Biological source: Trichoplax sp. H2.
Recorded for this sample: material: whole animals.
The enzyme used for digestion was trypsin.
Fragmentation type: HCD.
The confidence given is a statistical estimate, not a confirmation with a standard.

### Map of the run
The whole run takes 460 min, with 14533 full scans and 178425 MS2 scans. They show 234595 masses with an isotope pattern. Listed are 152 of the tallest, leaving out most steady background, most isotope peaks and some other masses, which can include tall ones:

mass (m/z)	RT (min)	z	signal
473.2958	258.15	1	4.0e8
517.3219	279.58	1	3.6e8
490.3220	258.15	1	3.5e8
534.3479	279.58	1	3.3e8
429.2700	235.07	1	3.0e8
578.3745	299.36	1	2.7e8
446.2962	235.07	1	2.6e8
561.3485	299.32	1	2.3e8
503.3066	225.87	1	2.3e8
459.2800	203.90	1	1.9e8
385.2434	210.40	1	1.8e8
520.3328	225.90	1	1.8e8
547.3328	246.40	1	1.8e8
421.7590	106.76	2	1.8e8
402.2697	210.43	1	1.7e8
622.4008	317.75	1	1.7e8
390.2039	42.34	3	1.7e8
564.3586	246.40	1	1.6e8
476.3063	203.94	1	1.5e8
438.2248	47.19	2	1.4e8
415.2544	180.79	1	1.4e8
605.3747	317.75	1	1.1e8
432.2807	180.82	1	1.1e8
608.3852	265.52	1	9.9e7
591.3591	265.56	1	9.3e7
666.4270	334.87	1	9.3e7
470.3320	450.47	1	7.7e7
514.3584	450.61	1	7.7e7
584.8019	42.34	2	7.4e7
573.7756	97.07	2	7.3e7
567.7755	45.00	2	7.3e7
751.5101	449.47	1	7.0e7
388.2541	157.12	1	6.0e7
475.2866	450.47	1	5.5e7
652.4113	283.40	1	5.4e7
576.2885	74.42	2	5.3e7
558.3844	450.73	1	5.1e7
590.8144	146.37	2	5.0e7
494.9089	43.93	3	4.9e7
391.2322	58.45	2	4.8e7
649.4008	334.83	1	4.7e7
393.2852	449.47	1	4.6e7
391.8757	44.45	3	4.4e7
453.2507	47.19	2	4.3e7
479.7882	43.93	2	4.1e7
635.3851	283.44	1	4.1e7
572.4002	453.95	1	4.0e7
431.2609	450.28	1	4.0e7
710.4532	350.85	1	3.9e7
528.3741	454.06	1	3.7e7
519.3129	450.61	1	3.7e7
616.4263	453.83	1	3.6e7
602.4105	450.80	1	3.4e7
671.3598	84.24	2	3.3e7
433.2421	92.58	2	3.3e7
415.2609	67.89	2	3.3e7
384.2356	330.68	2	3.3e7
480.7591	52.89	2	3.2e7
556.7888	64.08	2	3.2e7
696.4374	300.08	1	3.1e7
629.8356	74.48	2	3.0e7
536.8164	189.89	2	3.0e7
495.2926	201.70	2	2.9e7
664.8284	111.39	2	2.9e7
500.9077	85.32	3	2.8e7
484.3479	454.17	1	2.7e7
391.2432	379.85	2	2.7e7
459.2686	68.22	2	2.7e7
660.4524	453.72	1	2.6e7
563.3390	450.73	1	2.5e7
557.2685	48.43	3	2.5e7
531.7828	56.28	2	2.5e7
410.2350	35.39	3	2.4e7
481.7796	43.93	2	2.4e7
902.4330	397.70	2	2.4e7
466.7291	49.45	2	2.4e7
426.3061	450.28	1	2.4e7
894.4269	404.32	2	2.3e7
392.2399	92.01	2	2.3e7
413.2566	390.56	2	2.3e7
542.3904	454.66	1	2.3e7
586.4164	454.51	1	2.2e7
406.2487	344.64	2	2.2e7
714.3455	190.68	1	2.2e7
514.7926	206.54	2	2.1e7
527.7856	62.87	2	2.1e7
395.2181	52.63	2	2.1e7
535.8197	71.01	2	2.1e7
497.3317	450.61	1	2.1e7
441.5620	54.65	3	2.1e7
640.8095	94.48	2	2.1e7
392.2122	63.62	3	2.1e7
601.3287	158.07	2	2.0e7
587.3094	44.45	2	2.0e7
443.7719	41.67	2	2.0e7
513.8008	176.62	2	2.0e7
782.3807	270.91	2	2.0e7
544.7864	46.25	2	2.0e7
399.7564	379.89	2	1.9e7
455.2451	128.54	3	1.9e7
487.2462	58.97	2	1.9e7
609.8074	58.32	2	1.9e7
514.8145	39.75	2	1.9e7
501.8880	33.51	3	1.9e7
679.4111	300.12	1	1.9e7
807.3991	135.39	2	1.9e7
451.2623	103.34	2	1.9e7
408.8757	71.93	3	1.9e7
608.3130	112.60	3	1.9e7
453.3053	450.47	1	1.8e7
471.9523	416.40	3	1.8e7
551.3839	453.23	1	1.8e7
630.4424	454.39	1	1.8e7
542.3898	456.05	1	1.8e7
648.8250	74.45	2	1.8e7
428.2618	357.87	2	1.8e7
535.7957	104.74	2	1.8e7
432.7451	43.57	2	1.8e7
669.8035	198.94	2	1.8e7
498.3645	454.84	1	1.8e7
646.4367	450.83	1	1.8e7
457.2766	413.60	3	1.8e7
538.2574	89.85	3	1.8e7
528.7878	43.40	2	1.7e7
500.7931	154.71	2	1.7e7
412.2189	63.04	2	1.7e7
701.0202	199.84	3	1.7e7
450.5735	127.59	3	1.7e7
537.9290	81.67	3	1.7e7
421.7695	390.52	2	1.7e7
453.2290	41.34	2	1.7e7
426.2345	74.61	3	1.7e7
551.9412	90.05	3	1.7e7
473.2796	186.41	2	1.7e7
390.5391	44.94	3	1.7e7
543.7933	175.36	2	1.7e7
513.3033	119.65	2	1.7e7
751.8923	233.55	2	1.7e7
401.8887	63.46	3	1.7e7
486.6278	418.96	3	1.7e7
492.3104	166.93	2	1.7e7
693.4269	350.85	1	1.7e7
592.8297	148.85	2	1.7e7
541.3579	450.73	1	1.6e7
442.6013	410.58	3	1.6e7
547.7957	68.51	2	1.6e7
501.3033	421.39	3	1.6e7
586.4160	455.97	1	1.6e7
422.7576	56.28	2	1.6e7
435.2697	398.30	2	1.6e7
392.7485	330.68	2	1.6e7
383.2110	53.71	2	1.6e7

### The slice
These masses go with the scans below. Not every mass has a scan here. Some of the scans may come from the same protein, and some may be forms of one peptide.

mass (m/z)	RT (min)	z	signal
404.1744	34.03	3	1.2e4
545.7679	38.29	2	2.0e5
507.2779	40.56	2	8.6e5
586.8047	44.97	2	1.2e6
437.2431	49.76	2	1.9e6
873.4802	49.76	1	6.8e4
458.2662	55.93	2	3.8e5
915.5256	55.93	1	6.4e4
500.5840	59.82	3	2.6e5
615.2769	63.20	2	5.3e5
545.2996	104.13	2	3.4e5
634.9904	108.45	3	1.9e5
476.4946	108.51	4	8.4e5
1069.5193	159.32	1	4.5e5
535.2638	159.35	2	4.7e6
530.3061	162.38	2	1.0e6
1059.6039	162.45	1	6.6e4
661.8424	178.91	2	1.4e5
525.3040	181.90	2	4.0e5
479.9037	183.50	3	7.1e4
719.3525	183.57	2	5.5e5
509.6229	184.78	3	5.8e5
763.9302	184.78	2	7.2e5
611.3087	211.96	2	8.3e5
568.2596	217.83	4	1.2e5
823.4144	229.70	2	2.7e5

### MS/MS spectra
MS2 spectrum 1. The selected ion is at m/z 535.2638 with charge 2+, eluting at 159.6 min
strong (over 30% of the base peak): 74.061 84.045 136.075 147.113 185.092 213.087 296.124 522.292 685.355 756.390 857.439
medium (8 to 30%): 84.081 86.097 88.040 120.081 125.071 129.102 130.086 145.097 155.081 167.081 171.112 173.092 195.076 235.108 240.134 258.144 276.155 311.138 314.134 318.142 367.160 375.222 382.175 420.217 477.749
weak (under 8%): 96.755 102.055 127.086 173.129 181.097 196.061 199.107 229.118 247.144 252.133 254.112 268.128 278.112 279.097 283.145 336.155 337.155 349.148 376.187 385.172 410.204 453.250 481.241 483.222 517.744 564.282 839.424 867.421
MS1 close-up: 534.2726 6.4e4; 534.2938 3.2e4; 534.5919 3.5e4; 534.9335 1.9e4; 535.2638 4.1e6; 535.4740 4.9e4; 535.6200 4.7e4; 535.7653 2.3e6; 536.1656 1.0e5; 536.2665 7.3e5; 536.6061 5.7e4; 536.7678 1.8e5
Proposed peptides: {"SVMTEFVEK": "high"}
Source protein: Interferon-related developmental regulator N-terminal domain-containing protein (TRIADDRAFT_56786, B3RWK9, Trichoplax adhaerens)
What each peak is:
- 74.06: immonium T
- 84.05: immonium E-H2O
- 84.08: immonium K-NH3
- 102.06: immonium E
- 120.08: immonium F
- 129.10: y1-H2O
- 130.09: y1-NH3
- 147.11: y1
- 258.14: y2-H2O
- 276.16: y2
- 375.22: y3
- 522.29: y4

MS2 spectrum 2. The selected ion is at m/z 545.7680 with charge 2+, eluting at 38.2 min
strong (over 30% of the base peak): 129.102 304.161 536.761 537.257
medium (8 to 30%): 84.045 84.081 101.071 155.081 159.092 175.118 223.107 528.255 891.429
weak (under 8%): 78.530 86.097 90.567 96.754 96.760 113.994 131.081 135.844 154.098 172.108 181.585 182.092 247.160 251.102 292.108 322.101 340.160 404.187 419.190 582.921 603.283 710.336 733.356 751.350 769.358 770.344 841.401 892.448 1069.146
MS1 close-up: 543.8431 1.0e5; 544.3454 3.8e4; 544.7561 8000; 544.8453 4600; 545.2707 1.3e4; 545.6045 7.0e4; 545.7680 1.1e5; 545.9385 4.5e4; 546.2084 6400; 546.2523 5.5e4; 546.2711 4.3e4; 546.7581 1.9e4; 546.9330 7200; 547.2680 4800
Proposed peptides: {"QAGTWKDER": "fairly high"}
Source protein: 2-amino-3-ketobutyrate coenzyme A ligase, mitochondrial (TRIADDRAFT_19375, B3RKQ9, Trichoplax adhaerens)
What each peak is:
- 84.05: immonium E-H2O
- 84.08: immonium K-NH3
- 101.07: a1
- 159.09: immonium W
- 172.11: a2
- 175.12: y1
- 182.09: b2-H2O
- 304.16: y2
- 340.16: b4-H2O
- 419.19: y3
- 536.76: precursor-H2O++
- 537.26: precursor-NH3++
- 733.36: y5
- 769.36: b7-H2O
- 770.34: b7-NH3
- 891.43: y7

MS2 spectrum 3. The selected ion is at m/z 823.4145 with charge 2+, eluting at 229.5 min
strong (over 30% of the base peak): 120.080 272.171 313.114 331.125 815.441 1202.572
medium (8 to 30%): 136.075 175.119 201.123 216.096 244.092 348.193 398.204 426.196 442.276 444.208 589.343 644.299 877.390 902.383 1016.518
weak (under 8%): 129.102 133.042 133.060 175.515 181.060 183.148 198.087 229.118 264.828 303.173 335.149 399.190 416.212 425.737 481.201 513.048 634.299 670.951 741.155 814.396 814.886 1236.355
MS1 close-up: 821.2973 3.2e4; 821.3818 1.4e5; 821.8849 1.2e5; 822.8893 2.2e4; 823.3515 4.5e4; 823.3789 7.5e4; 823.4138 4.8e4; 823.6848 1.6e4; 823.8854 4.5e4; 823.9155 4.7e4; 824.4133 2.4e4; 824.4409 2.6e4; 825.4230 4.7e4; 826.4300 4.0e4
Proposed peptides: {"DQSISVSNPEFGPLR": "high"}
Source protein: APAF-1 helical domain-containing protein (TRIADDRAFT_64424, B3SDZ7, Trichoplax adhaerens)
What each peak is:
- 120.08: immonium F
- 175.12: y1
- 201.12: int. SI
- 216.10: a2
- 244.09: b2
- 313.11: b3-H2O
- 331.13: b3
- 398.20: int. VSNP
- 416.21: a4
- 426.20: b4-H2O
- 442.28: y4
- 444.21: b4
- 589.34: y5
- 815.44: y7
- 1016.52: y9

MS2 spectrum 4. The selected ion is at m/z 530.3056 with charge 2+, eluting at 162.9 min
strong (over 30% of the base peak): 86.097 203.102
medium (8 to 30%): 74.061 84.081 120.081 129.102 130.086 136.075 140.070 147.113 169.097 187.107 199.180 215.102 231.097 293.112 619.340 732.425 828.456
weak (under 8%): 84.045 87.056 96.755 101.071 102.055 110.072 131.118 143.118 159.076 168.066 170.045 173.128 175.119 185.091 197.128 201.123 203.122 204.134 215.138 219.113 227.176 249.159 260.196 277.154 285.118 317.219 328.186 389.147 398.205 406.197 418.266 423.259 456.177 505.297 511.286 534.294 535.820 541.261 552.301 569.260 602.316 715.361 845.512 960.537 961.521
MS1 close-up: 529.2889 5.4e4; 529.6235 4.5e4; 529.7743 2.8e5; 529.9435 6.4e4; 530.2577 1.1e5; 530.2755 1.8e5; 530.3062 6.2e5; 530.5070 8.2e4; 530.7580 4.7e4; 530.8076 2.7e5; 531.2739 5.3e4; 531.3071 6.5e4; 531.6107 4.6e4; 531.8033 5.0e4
Proposed peptides: {"VDIINSTLGK": "high"}
Source protein: 2-amino-3-ketobutyrate coenzyme A ligase, mitochondrial (TRIADDRAFT_19375, B3RKQ9, Trichoplax adhaerens)
What each peak is:
- 74.06: immonium T
- 84.08: immonium K-NH3
- 86.10: immonium L/I
- 87.06: immonium N
- 129.10: y1-H2O
- 130.09: y1-NH3
- 147.11: y1
- 187.11: a2
- 197.13: int. TL-H2O
- 199.18: int. II-CO
- 204.13: y2
- 215.10: b2
- 215.14: int. TL
- 227.18: int. II
- 317.22: y3
- 328.19: b3
- 418.27: y4
- 423.26: y8++
- 505.30: y5
- 602.32: y6-NH3
- 619.34: y6
- 732.43: y7
- 845.51: y8
- 960.54: y9

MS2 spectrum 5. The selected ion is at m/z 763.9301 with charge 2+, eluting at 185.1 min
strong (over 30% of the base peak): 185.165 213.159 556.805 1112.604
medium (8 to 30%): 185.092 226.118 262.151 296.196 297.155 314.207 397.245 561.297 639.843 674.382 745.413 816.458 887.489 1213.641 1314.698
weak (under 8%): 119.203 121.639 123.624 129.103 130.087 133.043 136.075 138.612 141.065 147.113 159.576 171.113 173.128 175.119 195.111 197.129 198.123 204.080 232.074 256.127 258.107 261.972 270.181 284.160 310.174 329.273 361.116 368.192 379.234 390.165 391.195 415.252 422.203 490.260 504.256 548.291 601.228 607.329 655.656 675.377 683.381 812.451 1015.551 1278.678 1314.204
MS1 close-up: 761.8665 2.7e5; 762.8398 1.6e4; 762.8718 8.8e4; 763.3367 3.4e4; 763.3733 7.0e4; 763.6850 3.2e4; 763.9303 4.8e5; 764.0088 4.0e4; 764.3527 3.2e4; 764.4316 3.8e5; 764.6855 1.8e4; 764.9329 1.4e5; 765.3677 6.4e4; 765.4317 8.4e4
Proposed peptides: {"VITTPQAAAIAVESR": "high"}
Source protein: 2-amino-3-ketobutyrate coenzyme A ligase, mitochondrial (TRIADDRAFT_19375, B3RKQ9, Trichoplax adhaerens)
What each peak is:
- 171.11: int. AV
- 175.12: y1
- 185.17: a2
- 198.12: int. PQ-CO
- 213.16: b2
- 226.12: int. PQ
- 262.15: y2
- 296.20: b3-H2O
- 297.16: int. PQA
- 314.21: b3
- 368.19: int. PQAA
- 391.20: y3
- 397.25: b4-H2O
- 415.25: b4
- 490.26: y4
- 548.29: y11-NH3++
- 556.81: y11++
- 561.30: y5
- 607.33: y12++
- 674.38: y6
- 745.41: y7
- 816.46: y8
- 887.49: y9
- 1015.55: y10
- 1112.60: y11
- 1213.64: y12
- 1314.70: y13

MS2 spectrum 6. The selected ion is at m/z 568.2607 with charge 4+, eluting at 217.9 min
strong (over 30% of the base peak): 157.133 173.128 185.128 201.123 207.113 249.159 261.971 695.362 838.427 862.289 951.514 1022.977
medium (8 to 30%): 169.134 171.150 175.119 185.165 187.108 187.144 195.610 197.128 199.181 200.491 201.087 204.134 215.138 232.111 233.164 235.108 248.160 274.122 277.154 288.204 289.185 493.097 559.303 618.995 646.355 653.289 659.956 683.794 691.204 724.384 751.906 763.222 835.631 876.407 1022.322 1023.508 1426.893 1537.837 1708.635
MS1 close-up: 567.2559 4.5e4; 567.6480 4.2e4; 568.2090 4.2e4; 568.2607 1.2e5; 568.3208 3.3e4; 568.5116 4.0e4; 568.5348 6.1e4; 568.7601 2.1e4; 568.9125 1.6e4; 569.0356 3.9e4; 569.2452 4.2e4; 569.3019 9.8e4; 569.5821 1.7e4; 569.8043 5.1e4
Proposed peptides: unidentified

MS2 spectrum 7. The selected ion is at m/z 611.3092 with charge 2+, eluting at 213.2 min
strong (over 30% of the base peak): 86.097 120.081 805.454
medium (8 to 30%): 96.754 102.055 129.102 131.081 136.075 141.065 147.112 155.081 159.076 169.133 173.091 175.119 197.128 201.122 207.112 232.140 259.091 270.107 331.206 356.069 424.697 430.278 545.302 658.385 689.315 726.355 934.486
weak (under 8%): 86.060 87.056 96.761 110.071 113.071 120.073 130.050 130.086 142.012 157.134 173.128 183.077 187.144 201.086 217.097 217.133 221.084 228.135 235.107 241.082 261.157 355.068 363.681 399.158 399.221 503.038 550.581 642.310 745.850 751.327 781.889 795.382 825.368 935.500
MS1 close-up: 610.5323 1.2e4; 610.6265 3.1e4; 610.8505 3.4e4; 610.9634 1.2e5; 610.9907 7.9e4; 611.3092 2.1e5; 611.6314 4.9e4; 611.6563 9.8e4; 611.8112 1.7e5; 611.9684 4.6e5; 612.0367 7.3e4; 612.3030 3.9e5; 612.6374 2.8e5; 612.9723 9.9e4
Proposed peptides: {"GTEEFLDVVGR": "high"}
Source protein: 2-amino-3-ketobutyrate coenzyme A ligase, mitochondrial (TRIADDRAFT_19375, B3RKQ9, Trichoplax adhaerens)
What each peak is:
- 86.10: immonium L/I
- 102.06: immonium E
- 120.08: immonium F
- 131.08: a2
- 141.07: b2-H2O
- 159.08: b2
- 175.12: y1
- 232.14: y2
- 241.08: int. EE-H2O
- 259.09: int. EE
- 261.16: int. FL
- 270.11: b3-H2O
- 331.21: y3
- 430.28: y4
- 545.30: y5
- 658.39: y6
- 805.45: y7
- 934.49: y8

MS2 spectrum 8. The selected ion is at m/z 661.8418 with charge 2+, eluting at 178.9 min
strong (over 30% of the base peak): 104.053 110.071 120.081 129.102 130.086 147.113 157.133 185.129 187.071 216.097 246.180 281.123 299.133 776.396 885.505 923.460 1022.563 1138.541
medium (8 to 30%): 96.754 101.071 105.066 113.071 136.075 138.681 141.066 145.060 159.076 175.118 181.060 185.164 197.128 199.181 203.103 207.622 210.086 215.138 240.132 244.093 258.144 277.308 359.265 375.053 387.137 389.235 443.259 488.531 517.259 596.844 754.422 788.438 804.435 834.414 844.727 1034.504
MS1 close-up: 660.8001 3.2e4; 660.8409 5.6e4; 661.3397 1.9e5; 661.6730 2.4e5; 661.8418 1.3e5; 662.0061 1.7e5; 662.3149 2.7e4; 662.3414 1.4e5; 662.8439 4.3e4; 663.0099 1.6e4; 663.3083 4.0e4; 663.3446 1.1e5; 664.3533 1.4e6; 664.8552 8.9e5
Proposed peptides: {"LASQFANAMLEK": "fairly high"}
Source protein: 2-amino-3-ketobutyrate coenzyme A ligase, mitochondrial (TRIADDRAFT_19375, B3RKQ9, Trichoplax adhaerens)
What each peak is:
- 101.07: immonium Q
- 104.05: immonium M
- 120.08: immonium F
- 129.10: y1-H2O
- 130.09: y1-NH3
- 147.11: y1
- 157.13: a2
- 185.13: b2
- 258.14: y2-H2O
- 389.24: y3
- 517.26: y9-H2O++
- 776.40: y7
- 923.46: y8
- 1034.50: y9-NH3
- 1138.54: y10

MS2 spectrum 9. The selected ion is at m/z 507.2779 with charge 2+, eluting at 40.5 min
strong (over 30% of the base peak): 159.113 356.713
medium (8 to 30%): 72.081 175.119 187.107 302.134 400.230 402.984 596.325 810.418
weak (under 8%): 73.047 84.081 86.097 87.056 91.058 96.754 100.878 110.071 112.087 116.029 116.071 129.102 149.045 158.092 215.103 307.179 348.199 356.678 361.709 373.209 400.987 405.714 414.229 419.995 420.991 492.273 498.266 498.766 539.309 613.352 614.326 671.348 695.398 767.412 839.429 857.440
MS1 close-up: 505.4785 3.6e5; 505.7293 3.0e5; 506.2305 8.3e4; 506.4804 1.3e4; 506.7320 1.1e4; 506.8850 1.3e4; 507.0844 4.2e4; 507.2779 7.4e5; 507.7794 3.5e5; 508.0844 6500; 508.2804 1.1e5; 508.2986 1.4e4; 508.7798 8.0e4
Proposed peptides: {"SVDVGRPQR": "high"}
Source protein: APAF-1 helical domain-containing protein (TRIADDRAFT_64424, B3SDZ7, Trichoplax adhaerens)
What each peak is:
- 72.08: immonium V
- 112.09: immonium R-NH3
- 158.09: y1-NH3
- 159.11: a2
- 175.12: y1
- 187.11: b2
- 215.10: int. VD
- 302.13: b3
- 307.18: y5++
- 348.20: y6-NH3++
- 356.71: y6++
- 400.23: y3
- 405.71: y7-NH3++
- 414.23: y7++
- 498.77: precursor-NH3++
- 539.31: y4-NH3
- 613.35: y5
- 614.33: b6
- 695.40: y6-NH3
- 810.42: y7-NH3
- 839.43: b8

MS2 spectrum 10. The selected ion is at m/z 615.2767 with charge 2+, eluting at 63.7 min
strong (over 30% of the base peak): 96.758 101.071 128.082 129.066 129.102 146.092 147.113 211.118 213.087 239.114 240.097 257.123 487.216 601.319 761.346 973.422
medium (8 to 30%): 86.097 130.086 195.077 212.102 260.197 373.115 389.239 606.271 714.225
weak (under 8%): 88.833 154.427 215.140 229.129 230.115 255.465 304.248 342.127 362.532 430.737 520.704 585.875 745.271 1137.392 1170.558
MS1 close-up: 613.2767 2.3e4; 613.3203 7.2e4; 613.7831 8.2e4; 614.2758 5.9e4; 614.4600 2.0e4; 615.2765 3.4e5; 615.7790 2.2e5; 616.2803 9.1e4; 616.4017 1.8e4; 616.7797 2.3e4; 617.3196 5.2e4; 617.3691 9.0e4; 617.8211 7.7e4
Proposed peptides: {"QQPDC[Carbamidomethyl]PDELK": "high"}
Source protein: maleylacetoacetate isomerase (TRIADDRAFT_32265, B3SAD2, Trichoplax adhaerens)
What each peak is:
- 86.10: immonium L/I
- 101.07: a1
- 129.10: y1-H2O
- 130.09: y1-NH3
- 147.11: y1
- 213.09: int. PD
- 229.13: a2
- 239.11: b2-H2O
- 240.10: b2-NH3
- 257.12: b2
- 260.20: y2
- 342.13: int. PDE
- 373.12: int. PDC[Carbamidomethyl]
- 389.24: y3
- 487.22: y8++
- 601.32: y5
- 606.27: precursor-H2O++
- 761.35: y6
- 973.42: y8

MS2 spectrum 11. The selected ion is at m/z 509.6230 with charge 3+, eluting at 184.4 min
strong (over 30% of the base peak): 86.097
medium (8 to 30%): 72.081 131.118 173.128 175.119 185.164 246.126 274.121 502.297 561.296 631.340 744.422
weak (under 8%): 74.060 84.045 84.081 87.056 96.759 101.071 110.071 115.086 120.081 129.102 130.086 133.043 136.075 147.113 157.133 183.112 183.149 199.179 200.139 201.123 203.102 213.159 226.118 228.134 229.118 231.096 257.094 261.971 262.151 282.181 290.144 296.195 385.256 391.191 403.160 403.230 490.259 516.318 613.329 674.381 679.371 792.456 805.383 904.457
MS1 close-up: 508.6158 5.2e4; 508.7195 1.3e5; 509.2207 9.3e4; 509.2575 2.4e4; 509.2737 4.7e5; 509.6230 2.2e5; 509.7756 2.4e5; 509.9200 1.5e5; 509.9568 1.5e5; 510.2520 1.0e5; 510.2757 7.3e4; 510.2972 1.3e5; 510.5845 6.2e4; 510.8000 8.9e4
The same neutral mass as scan 5, at another charge. Shared peaks include scan 5's b2, y1, y2, y3, y4, y5 and y6.
Proposed peptides: {"VITTPQAAAIAVESR": "high"}
Source protein: 2-amino-3-ketobutyrate coenzyme A ligase, mitochondrial (TRIADDRAFT_19375, B3RKQ9, Trichoplax adhaerens)
What each peak is:
- 72.08: immonium V
- 74.06: immonium T
- 84.05: immonium E-H2O
- 86.10: immonium L/I
- 101.07: immonium Q
- 175.12: y1
- 185.16: a2
- 201.12: int. VE-CO
- 203.10: int. TT
- 213.16: b2
- 226.12: int. PQ
- 229.12: int. VE
- 262.15: y2
- 296.20: b3-H2O
- 391.19: y3
- 490.26: y4
- 561.30: y5
- 674.38: y6
Looks chimeric with: IC[Carbamidomethyl]LEVLDR/2 at m/z 509.27, with b2 274.12, y2 290.14, y3 403.23, y4 502.30, y5 631.34, y6 744.42, y7 904.46

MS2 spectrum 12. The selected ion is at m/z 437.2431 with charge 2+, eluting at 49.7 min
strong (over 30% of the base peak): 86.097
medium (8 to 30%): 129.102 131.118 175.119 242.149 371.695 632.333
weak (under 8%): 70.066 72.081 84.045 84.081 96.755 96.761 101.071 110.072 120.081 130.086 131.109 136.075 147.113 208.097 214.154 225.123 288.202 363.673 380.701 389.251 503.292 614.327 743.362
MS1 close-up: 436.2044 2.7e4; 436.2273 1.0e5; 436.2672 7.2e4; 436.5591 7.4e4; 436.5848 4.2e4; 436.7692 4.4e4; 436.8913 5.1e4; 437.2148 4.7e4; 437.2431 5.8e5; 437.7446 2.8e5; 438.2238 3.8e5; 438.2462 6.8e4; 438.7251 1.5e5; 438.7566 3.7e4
Proposed peptides: {"LQENTLR": "high"}
Source protein: 2-amino-3-ketobutyrate coenzyme A ligase, mitochondrial (TRIADDRAFT_19375, B3RKQ9, Trichoplax adhaerens)
What each peak is:
- 84.05: immonium E-H2O
- 86.10: immonium L/I
- 101.07: immonium Q
- 175.12: y1
- 214.15: a2
- 225.12: b2-NH3
- 242.15: b2
- 288.20: y2
- 371.70: y6-H2O++
- 380.70: y6++
- 389.25: y3
- 503.29: y4
- 614.33: y5-H2O
- 632.33: y5
- 743.36: y6-NH3

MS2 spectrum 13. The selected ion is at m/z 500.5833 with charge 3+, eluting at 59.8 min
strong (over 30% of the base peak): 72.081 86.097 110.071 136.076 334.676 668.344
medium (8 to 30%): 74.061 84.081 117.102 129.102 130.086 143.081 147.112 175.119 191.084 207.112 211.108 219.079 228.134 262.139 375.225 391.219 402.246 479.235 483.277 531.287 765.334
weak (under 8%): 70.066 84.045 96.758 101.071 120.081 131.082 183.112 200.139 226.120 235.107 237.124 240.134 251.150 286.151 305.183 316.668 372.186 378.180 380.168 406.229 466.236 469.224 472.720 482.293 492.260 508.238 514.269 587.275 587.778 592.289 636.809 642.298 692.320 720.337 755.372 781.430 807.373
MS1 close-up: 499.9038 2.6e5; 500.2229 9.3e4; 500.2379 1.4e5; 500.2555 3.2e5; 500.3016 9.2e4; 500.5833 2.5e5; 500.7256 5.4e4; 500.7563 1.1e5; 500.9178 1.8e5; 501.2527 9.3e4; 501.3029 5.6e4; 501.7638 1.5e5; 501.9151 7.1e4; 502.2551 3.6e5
Proposed peptides: {"VQVSAAHSTEDIDK": "high"}
Source protein: 2-amino-3-ketobutyrate coenzyme A ligase, mitochondrial (TRIADDRAFT_19375, B3RKQ9, Trichoplax adhaerens)
What each peak is:
- 72.08: immonium V
- 74.06: y1++
- 84.05: immonium E-H2O
- 84.08: immonium K-NH3
- 86.10: immonium L/I
- 101.07: immonium Q
- 110.07: immonium H
- 129.10: y1-H2O
- 130.09: y1-NH3
- 147.11: y1
- 200.14: a2
- 211.11: b2-NH3
- 228.13: b2
- 262.14: y2
- 375.23: y3
- 472.72: y8++
- 508.24: y9++
- 587.28: y11++
- 587.78: y11++ M+1
- 636.81: y12++
- 692.32: y13-NH3++
- 720.34: y6
- 807.37: y7
Looks chimeric with: SMIHELNR/2 at m/z 500.25, with y1 175.12, b2 219.08, y3 402.25, b4 469.22, y4 531.29, y5 668.34, y6 781.43

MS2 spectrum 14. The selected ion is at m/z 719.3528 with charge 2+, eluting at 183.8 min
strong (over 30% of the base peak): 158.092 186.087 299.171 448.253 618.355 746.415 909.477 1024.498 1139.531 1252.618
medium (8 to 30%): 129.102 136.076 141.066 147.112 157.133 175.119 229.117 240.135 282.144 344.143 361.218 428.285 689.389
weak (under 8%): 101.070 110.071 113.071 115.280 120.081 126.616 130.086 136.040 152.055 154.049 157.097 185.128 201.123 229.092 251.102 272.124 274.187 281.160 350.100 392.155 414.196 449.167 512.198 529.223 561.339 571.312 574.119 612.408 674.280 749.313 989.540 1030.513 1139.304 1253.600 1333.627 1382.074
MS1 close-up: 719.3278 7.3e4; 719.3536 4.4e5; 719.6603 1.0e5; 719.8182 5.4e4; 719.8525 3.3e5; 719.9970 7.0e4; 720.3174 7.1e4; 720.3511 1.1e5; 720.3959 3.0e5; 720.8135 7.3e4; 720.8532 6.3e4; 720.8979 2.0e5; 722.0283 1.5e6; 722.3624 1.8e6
Proposed peptides: {"NALDDYGAGLSSVR": "high"}
Source protein: 2-amino-3-ketobutyrate coenzyme A ligase, mitochondrial (TRIADDRAFT_19375, B3RKQ9, Trichoplax adhaerens)
What each peak is:
- 136.08: immonium Y
- 157.13: int. AL-CO
- 158.09: a2
- 175.12: y1
- 185.13: int. AL
- 186.09: b2
- 201.12: int. LS
- 229.12: int. LD
- 274.19: y2
- 281.16: b3-H2O
- 282.14: b3-NH3
- 299.17: b3
- 344.14: int. LDD
- 361.22: y3
- 414.20: b4
- 448.25: y4
- 512.20: b5-NH3
- 529.22: b5
- 561.34: y5
- 618.36: y6
- 674.28: b6-H2O
- 689.39: y7
- 746.42: y8
- 749.31: b7
- 909.48: y9
- 1024.50: y10
- 1139.53: y11
- 1252.62: y12

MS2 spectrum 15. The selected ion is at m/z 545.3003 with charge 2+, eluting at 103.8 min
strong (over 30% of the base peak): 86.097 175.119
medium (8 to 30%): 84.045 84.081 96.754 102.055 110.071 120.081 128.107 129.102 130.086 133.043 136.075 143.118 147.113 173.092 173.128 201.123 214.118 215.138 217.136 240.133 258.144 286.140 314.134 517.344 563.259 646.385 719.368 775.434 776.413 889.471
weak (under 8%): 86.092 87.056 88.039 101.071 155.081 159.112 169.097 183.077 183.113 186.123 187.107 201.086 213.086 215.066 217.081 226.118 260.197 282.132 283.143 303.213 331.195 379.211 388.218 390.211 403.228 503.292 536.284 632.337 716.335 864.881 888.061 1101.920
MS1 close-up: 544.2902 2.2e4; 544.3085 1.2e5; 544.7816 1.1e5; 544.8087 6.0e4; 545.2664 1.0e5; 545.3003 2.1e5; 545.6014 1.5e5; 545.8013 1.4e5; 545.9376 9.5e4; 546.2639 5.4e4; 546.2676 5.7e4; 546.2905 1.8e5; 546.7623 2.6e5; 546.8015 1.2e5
Proposed peptides: {"VTGLSEISQR": "high"}
Source protein: DOCKER domain-containing protein (TRIADDRAFT_18599, B3RM17, Trichoplax adhaerens)
What each peak is:
- 84.05: immonium E-H2O
- 86.10: immonium L/I
- 101.07: immonium Q
- 102.06: immonium E
- 173.13: a2
- 175.12: y1
- 183.11: b2-H2O
- 201.12: b2
- 240.13: b3-H2O
- 258.14: b3
- 390.21: y3
- 503.29: y4
- 632.34: y5
- 719.37: y6
- 889.47: y8

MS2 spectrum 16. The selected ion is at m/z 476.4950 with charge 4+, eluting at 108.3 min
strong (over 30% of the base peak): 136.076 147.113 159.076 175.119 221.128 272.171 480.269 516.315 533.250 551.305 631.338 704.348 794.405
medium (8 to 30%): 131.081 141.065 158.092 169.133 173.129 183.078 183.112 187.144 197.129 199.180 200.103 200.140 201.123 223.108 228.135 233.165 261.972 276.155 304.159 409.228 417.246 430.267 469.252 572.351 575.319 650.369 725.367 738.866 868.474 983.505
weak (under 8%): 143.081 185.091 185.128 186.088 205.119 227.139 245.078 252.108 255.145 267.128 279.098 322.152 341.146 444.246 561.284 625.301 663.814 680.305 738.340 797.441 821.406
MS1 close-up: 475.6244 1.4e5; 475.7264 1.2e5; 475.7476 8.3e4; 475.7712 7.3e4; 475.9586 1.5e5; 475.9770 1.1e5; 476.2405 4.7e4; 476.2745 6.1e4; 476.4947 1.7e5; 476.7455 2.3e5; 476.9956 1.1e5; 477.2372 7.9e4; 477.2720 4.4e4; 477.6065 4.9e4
Proposed peptides: {"INAQLENHDAFVAAHPR": "high"}
Source protein: maleylacetoacetate isomerase (TRIADDRAFT_32265, B3SAD2, Trichoplax adhaerens)
What each peak is:
- 158.09: y1-NH3
- 175.12: y1
- 200.14: a2
- 205.12: y3++
- 228.14: b2
- 255.15: y2-NH3
- 272.17: y2
- 276.16: y5++
- 409.23: y3
- 480.27: y4
- 551.31: y5
- 650.37: y6
- 738.87: y13++
- 797.44: y7
- 868.47: y8
- 983.51: y9

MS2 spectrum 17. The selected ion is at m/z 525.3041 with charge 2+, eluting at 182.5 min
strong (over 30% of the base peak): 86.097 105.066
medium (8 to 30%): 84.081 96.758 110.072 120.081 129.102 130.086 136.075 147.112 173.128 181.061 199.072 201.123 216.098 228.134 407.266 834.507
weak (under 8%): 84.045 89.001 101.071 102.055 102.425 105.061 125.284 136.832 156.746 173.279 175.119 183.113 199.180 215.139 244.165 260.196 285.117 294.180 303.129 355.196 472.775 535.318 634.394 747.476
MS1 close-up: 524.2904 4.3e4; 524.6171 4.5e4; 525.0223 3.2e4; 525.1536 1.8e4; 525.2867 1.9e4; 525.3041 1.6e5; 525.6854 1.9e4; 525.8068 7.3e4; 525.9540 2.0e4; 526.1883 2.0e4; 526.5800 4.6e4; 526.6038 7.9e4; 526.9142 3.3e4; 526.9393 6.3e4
Proposed peptides: {"TNQVSLIFK": "low"}
Source protein: G-protein coupled receptors family 3 profile domain-containing protein (TRIADDRAFT_59557, B3S5Z2, Trichoplax adhaerens), if the peptide is right
What each peak is:
- 84.05: immonium Q-NH3
- 84.08: immonium K-NH3
- 86.10: immonium L/I
- 101.07: immonium Q
- 120.08: immonium F
- 129.10: y1-H2O
- 130.09: y1-NH3
- 147.11: y1
- 173.13: int. SL-CO
- 183.11: int. SL-H2O
- 199.07: b2-NH3
- 201.12: int. SL
- 216.10: b2
- 228.13: int. QV
- 294.18: y2
- 407.27: y3
- 834.51: y7

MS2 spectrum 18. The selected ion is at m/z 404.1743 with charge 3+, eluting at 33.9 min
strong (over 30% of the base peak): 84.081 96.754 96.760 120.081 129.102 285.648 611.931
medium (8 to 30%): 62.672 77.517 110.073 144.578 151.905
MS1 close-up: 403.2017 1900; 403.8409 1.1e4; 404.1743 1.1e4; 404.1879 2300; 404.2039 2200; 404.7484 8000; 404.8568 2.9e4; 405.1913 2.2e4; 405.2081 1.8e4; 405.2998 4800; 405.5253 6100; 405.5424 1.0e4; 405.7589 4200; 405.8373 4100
Proposed peptides: {"KMNYDHSC[Carbamidomethyl]R": "low"}
Source protein: DOCKER domain-containing protein (TRIADDRAFT_18599, B3RM17, Trichoplax adhaerens), if the peptide is right
What each peak is:
- 84.08: immonium K-NH3
- 110.07: immonium H

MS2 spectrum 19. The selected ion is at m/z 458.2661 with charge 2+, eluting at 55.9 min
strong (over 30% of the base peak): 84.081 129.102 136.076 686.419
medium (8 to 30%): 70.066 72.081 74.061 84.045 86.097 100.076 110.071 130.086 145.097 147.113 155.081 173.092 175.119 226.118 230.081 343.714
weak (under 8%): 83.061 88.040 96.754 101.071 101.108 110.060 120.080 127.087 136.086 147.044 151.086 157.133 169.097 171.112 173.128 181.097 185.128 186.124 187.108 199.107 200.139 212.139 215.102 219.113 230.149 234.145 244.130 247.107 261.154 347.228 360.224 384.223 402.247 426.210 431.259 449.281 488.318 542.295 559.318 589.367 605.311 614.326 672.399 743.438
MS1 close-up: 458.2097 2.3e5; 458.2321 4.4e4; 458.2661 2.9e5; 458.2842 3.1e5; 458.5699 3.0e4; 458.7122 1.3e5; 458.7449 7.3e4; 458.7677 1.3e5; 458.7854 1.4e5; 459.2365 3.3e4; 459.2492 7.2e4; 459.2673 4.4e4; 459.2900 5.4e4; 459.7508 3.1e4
Proposed peptides: {"ATALQAVNK": "high"}
Source protein: Interferon-related developmental regulator N-terminal domain-containing protein (TRIADDRAFT_56786, B3RWK9, Trichoplax adhaerens)
What each peak is:
- 72.08: immonium V
- 74.06: immonium T
- 84.05: immonium Q-NH3
- 84.08: immonium K-NH3
- 86.10: immonium L/I
- 101.07: immonium Q
- 101.11: immonium K
- 129.10: y1-H2O
- 130.09: y1-NH3
- 145.10: a2
- 147.11: y1
- 155.08: b2-H2O
- 173.09: b2
- 226.12: b3-H2O
- 244.13: b3
- 261.15: y2
- 360.22: y3
- 384.22: int. ALQA
- 431.26: y4
- 542.30: y5-NH3
- 559.32: y5
- 672.40: y6
- 743.44: y7

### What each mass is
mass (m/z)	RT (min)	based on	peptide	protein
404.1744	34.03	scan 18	KMNYDHSC[Carbamidomethyl]R (uncertain)	DOCKER domain-containing protein (B3RM17), if the peptide is right
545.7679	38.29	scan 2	QAGTWKDER	2-amino-3-ketobutyrate coenzyme A ligase, mitochondrial (B3RKQ9)
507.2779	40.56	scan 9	SVDVGRPQR	APAF-1 helical domain-containing protein (B3SDZ7)
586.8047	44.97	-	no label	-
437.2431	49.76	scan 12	LQENTLR	2-amino-3-ketobutyrate coenzyme A ligase, mitochondrial (B3RKQ9)
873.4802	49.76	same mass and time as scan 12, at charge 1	LQENTLR	2-amino-3-ketobutyrate coenzyme A ligase, mitochondrial (B3RKQ9)
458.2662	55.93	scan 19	ATALQAVNK	Interferon-related developmental regulator N-terminal domain-containing protein (B3RWK9)
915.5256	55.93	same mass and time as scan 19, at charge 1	ATALQAVNK	Interferon-related developmental regulator N-terminal domain-containing protein (B3RWK9)
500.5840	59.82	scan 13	VQVSAAHSTEDIDK	2-amino-3-ketobutyrate coenzyme A ligase, mitochondrial (B3RKQ9)
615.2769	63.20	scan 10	QQPDC[Carbamidomethyl]PDELK	maleylacetoacetate isomerase (B3SAD2)
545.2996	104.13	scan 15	VTGLSEISQR	DOCKER domain-containing protein (B3RM17)
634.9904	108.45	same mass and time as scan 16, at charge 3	INAQLENHDAFVAAHPR	maleylacetoacetate isomerase (B3SAD2)
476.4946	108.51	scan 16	INAQLENHDAFVAAHPR	maleylacetoacetate isomerase (B3SAD2)
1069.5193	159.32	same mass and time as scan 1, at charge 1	SVMTEFVEK	Interferon-related developmental regulator N-terminal domain-containing protein (B3RWK9)
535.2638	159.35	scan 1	SVMTEFVEK	Interferon-related developmental regulator N-terminal domain-containing protein (B3RWK9)
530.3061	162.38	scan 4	VDIINSTLGK	2-amino-3-ketobutyrate coenzyme A ligase, mitochondrial (B3RKQ9)
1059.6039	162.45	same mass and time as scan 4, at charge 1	VDIINSTLGK	2-amino-3-ketobutyrate coenzyme A ligase, mitochondrial (B3RKQ9)
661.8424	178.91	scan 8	LASQFANAMLEK	2-amino-3-ketobutyrate coenzyme A ligase, mitochondrial (B3RKQ9)
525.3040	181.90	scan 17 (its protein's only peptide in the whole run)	TNQVSLIFK (uncertain)	G-protein coupled receptors family 3 profile domain-containing protein (B3S5Z2), if the peptide is right (rests on one peptide)
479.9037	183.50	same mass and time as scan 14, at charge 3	NALDDYGAGLSSVR	2-amino-3-ketobutyrate coenzyme A ligase, mitochondrial (B3RKQ9)
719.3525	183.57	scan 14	NALDDYGAGLSSVR	2-amino-3-ketobutyrate coenzyme A ligase, mitochondrial (B3RKQ9)
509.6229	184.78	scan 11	VITTPQAAAIAVESR	2-amino-3-ketobutyrate coenzyme A ligase, mitochondrial (B3RKQ9)
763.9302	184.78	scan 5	VITTPQAAAIAVESR	2-amino-3-ketobutyrate coenzyme A ligase, mitochondrial (B3RKQ9)
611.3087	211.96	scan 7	GTEEFLDVVGR	2-amino-3-ketobutyrate coenzyme A ligase, mitochondrial (B3RKQ9)
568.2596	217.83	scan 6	no label	-
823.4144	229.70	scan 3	DQSISVSNPEFGPLR	APAF-1 helical domain-containing protein (B3SDZ7)

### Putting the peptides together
- Scans 1 and 19: 2 peptides of Interferon-related developmental regulator N-terminal domain-containing protein (TRIADDRAFT_56786, B3RWK9, Trichoplax adhaerens). These scans cover residues 47-55 and 60-68 of its 376 residues.
- Scans 2, 4, 5, 7, 8, 11, 12, 13 and 14: 8 peptides of 2-amino-3-ketobutyrate coenzyme A ligase, mitochondrial (TRIADDRAFT_19375, B3RKQ9, Trichoplax adhaerens). These scans cover residues 7-30, 57-70, 212-232, 290-296, 325-336 and 357-370 of its 386 residues.
- Scans 3 and 9: 2 peptides of APAF-1 helical domain-containing protein (TRIADDRAFT_64424, B3SDZ7, Trichoplax adhaerens). These scans cover residues 184-198 and 542-550 of its 837 residues.
- Scans 10 and 16: 2 peptides of maleylacetoacetate isomerase (TRIADDRAFT_32265, B3SAD2, Trichoplax adhaerens). These scans cover residues 184-210 of its 210 residues.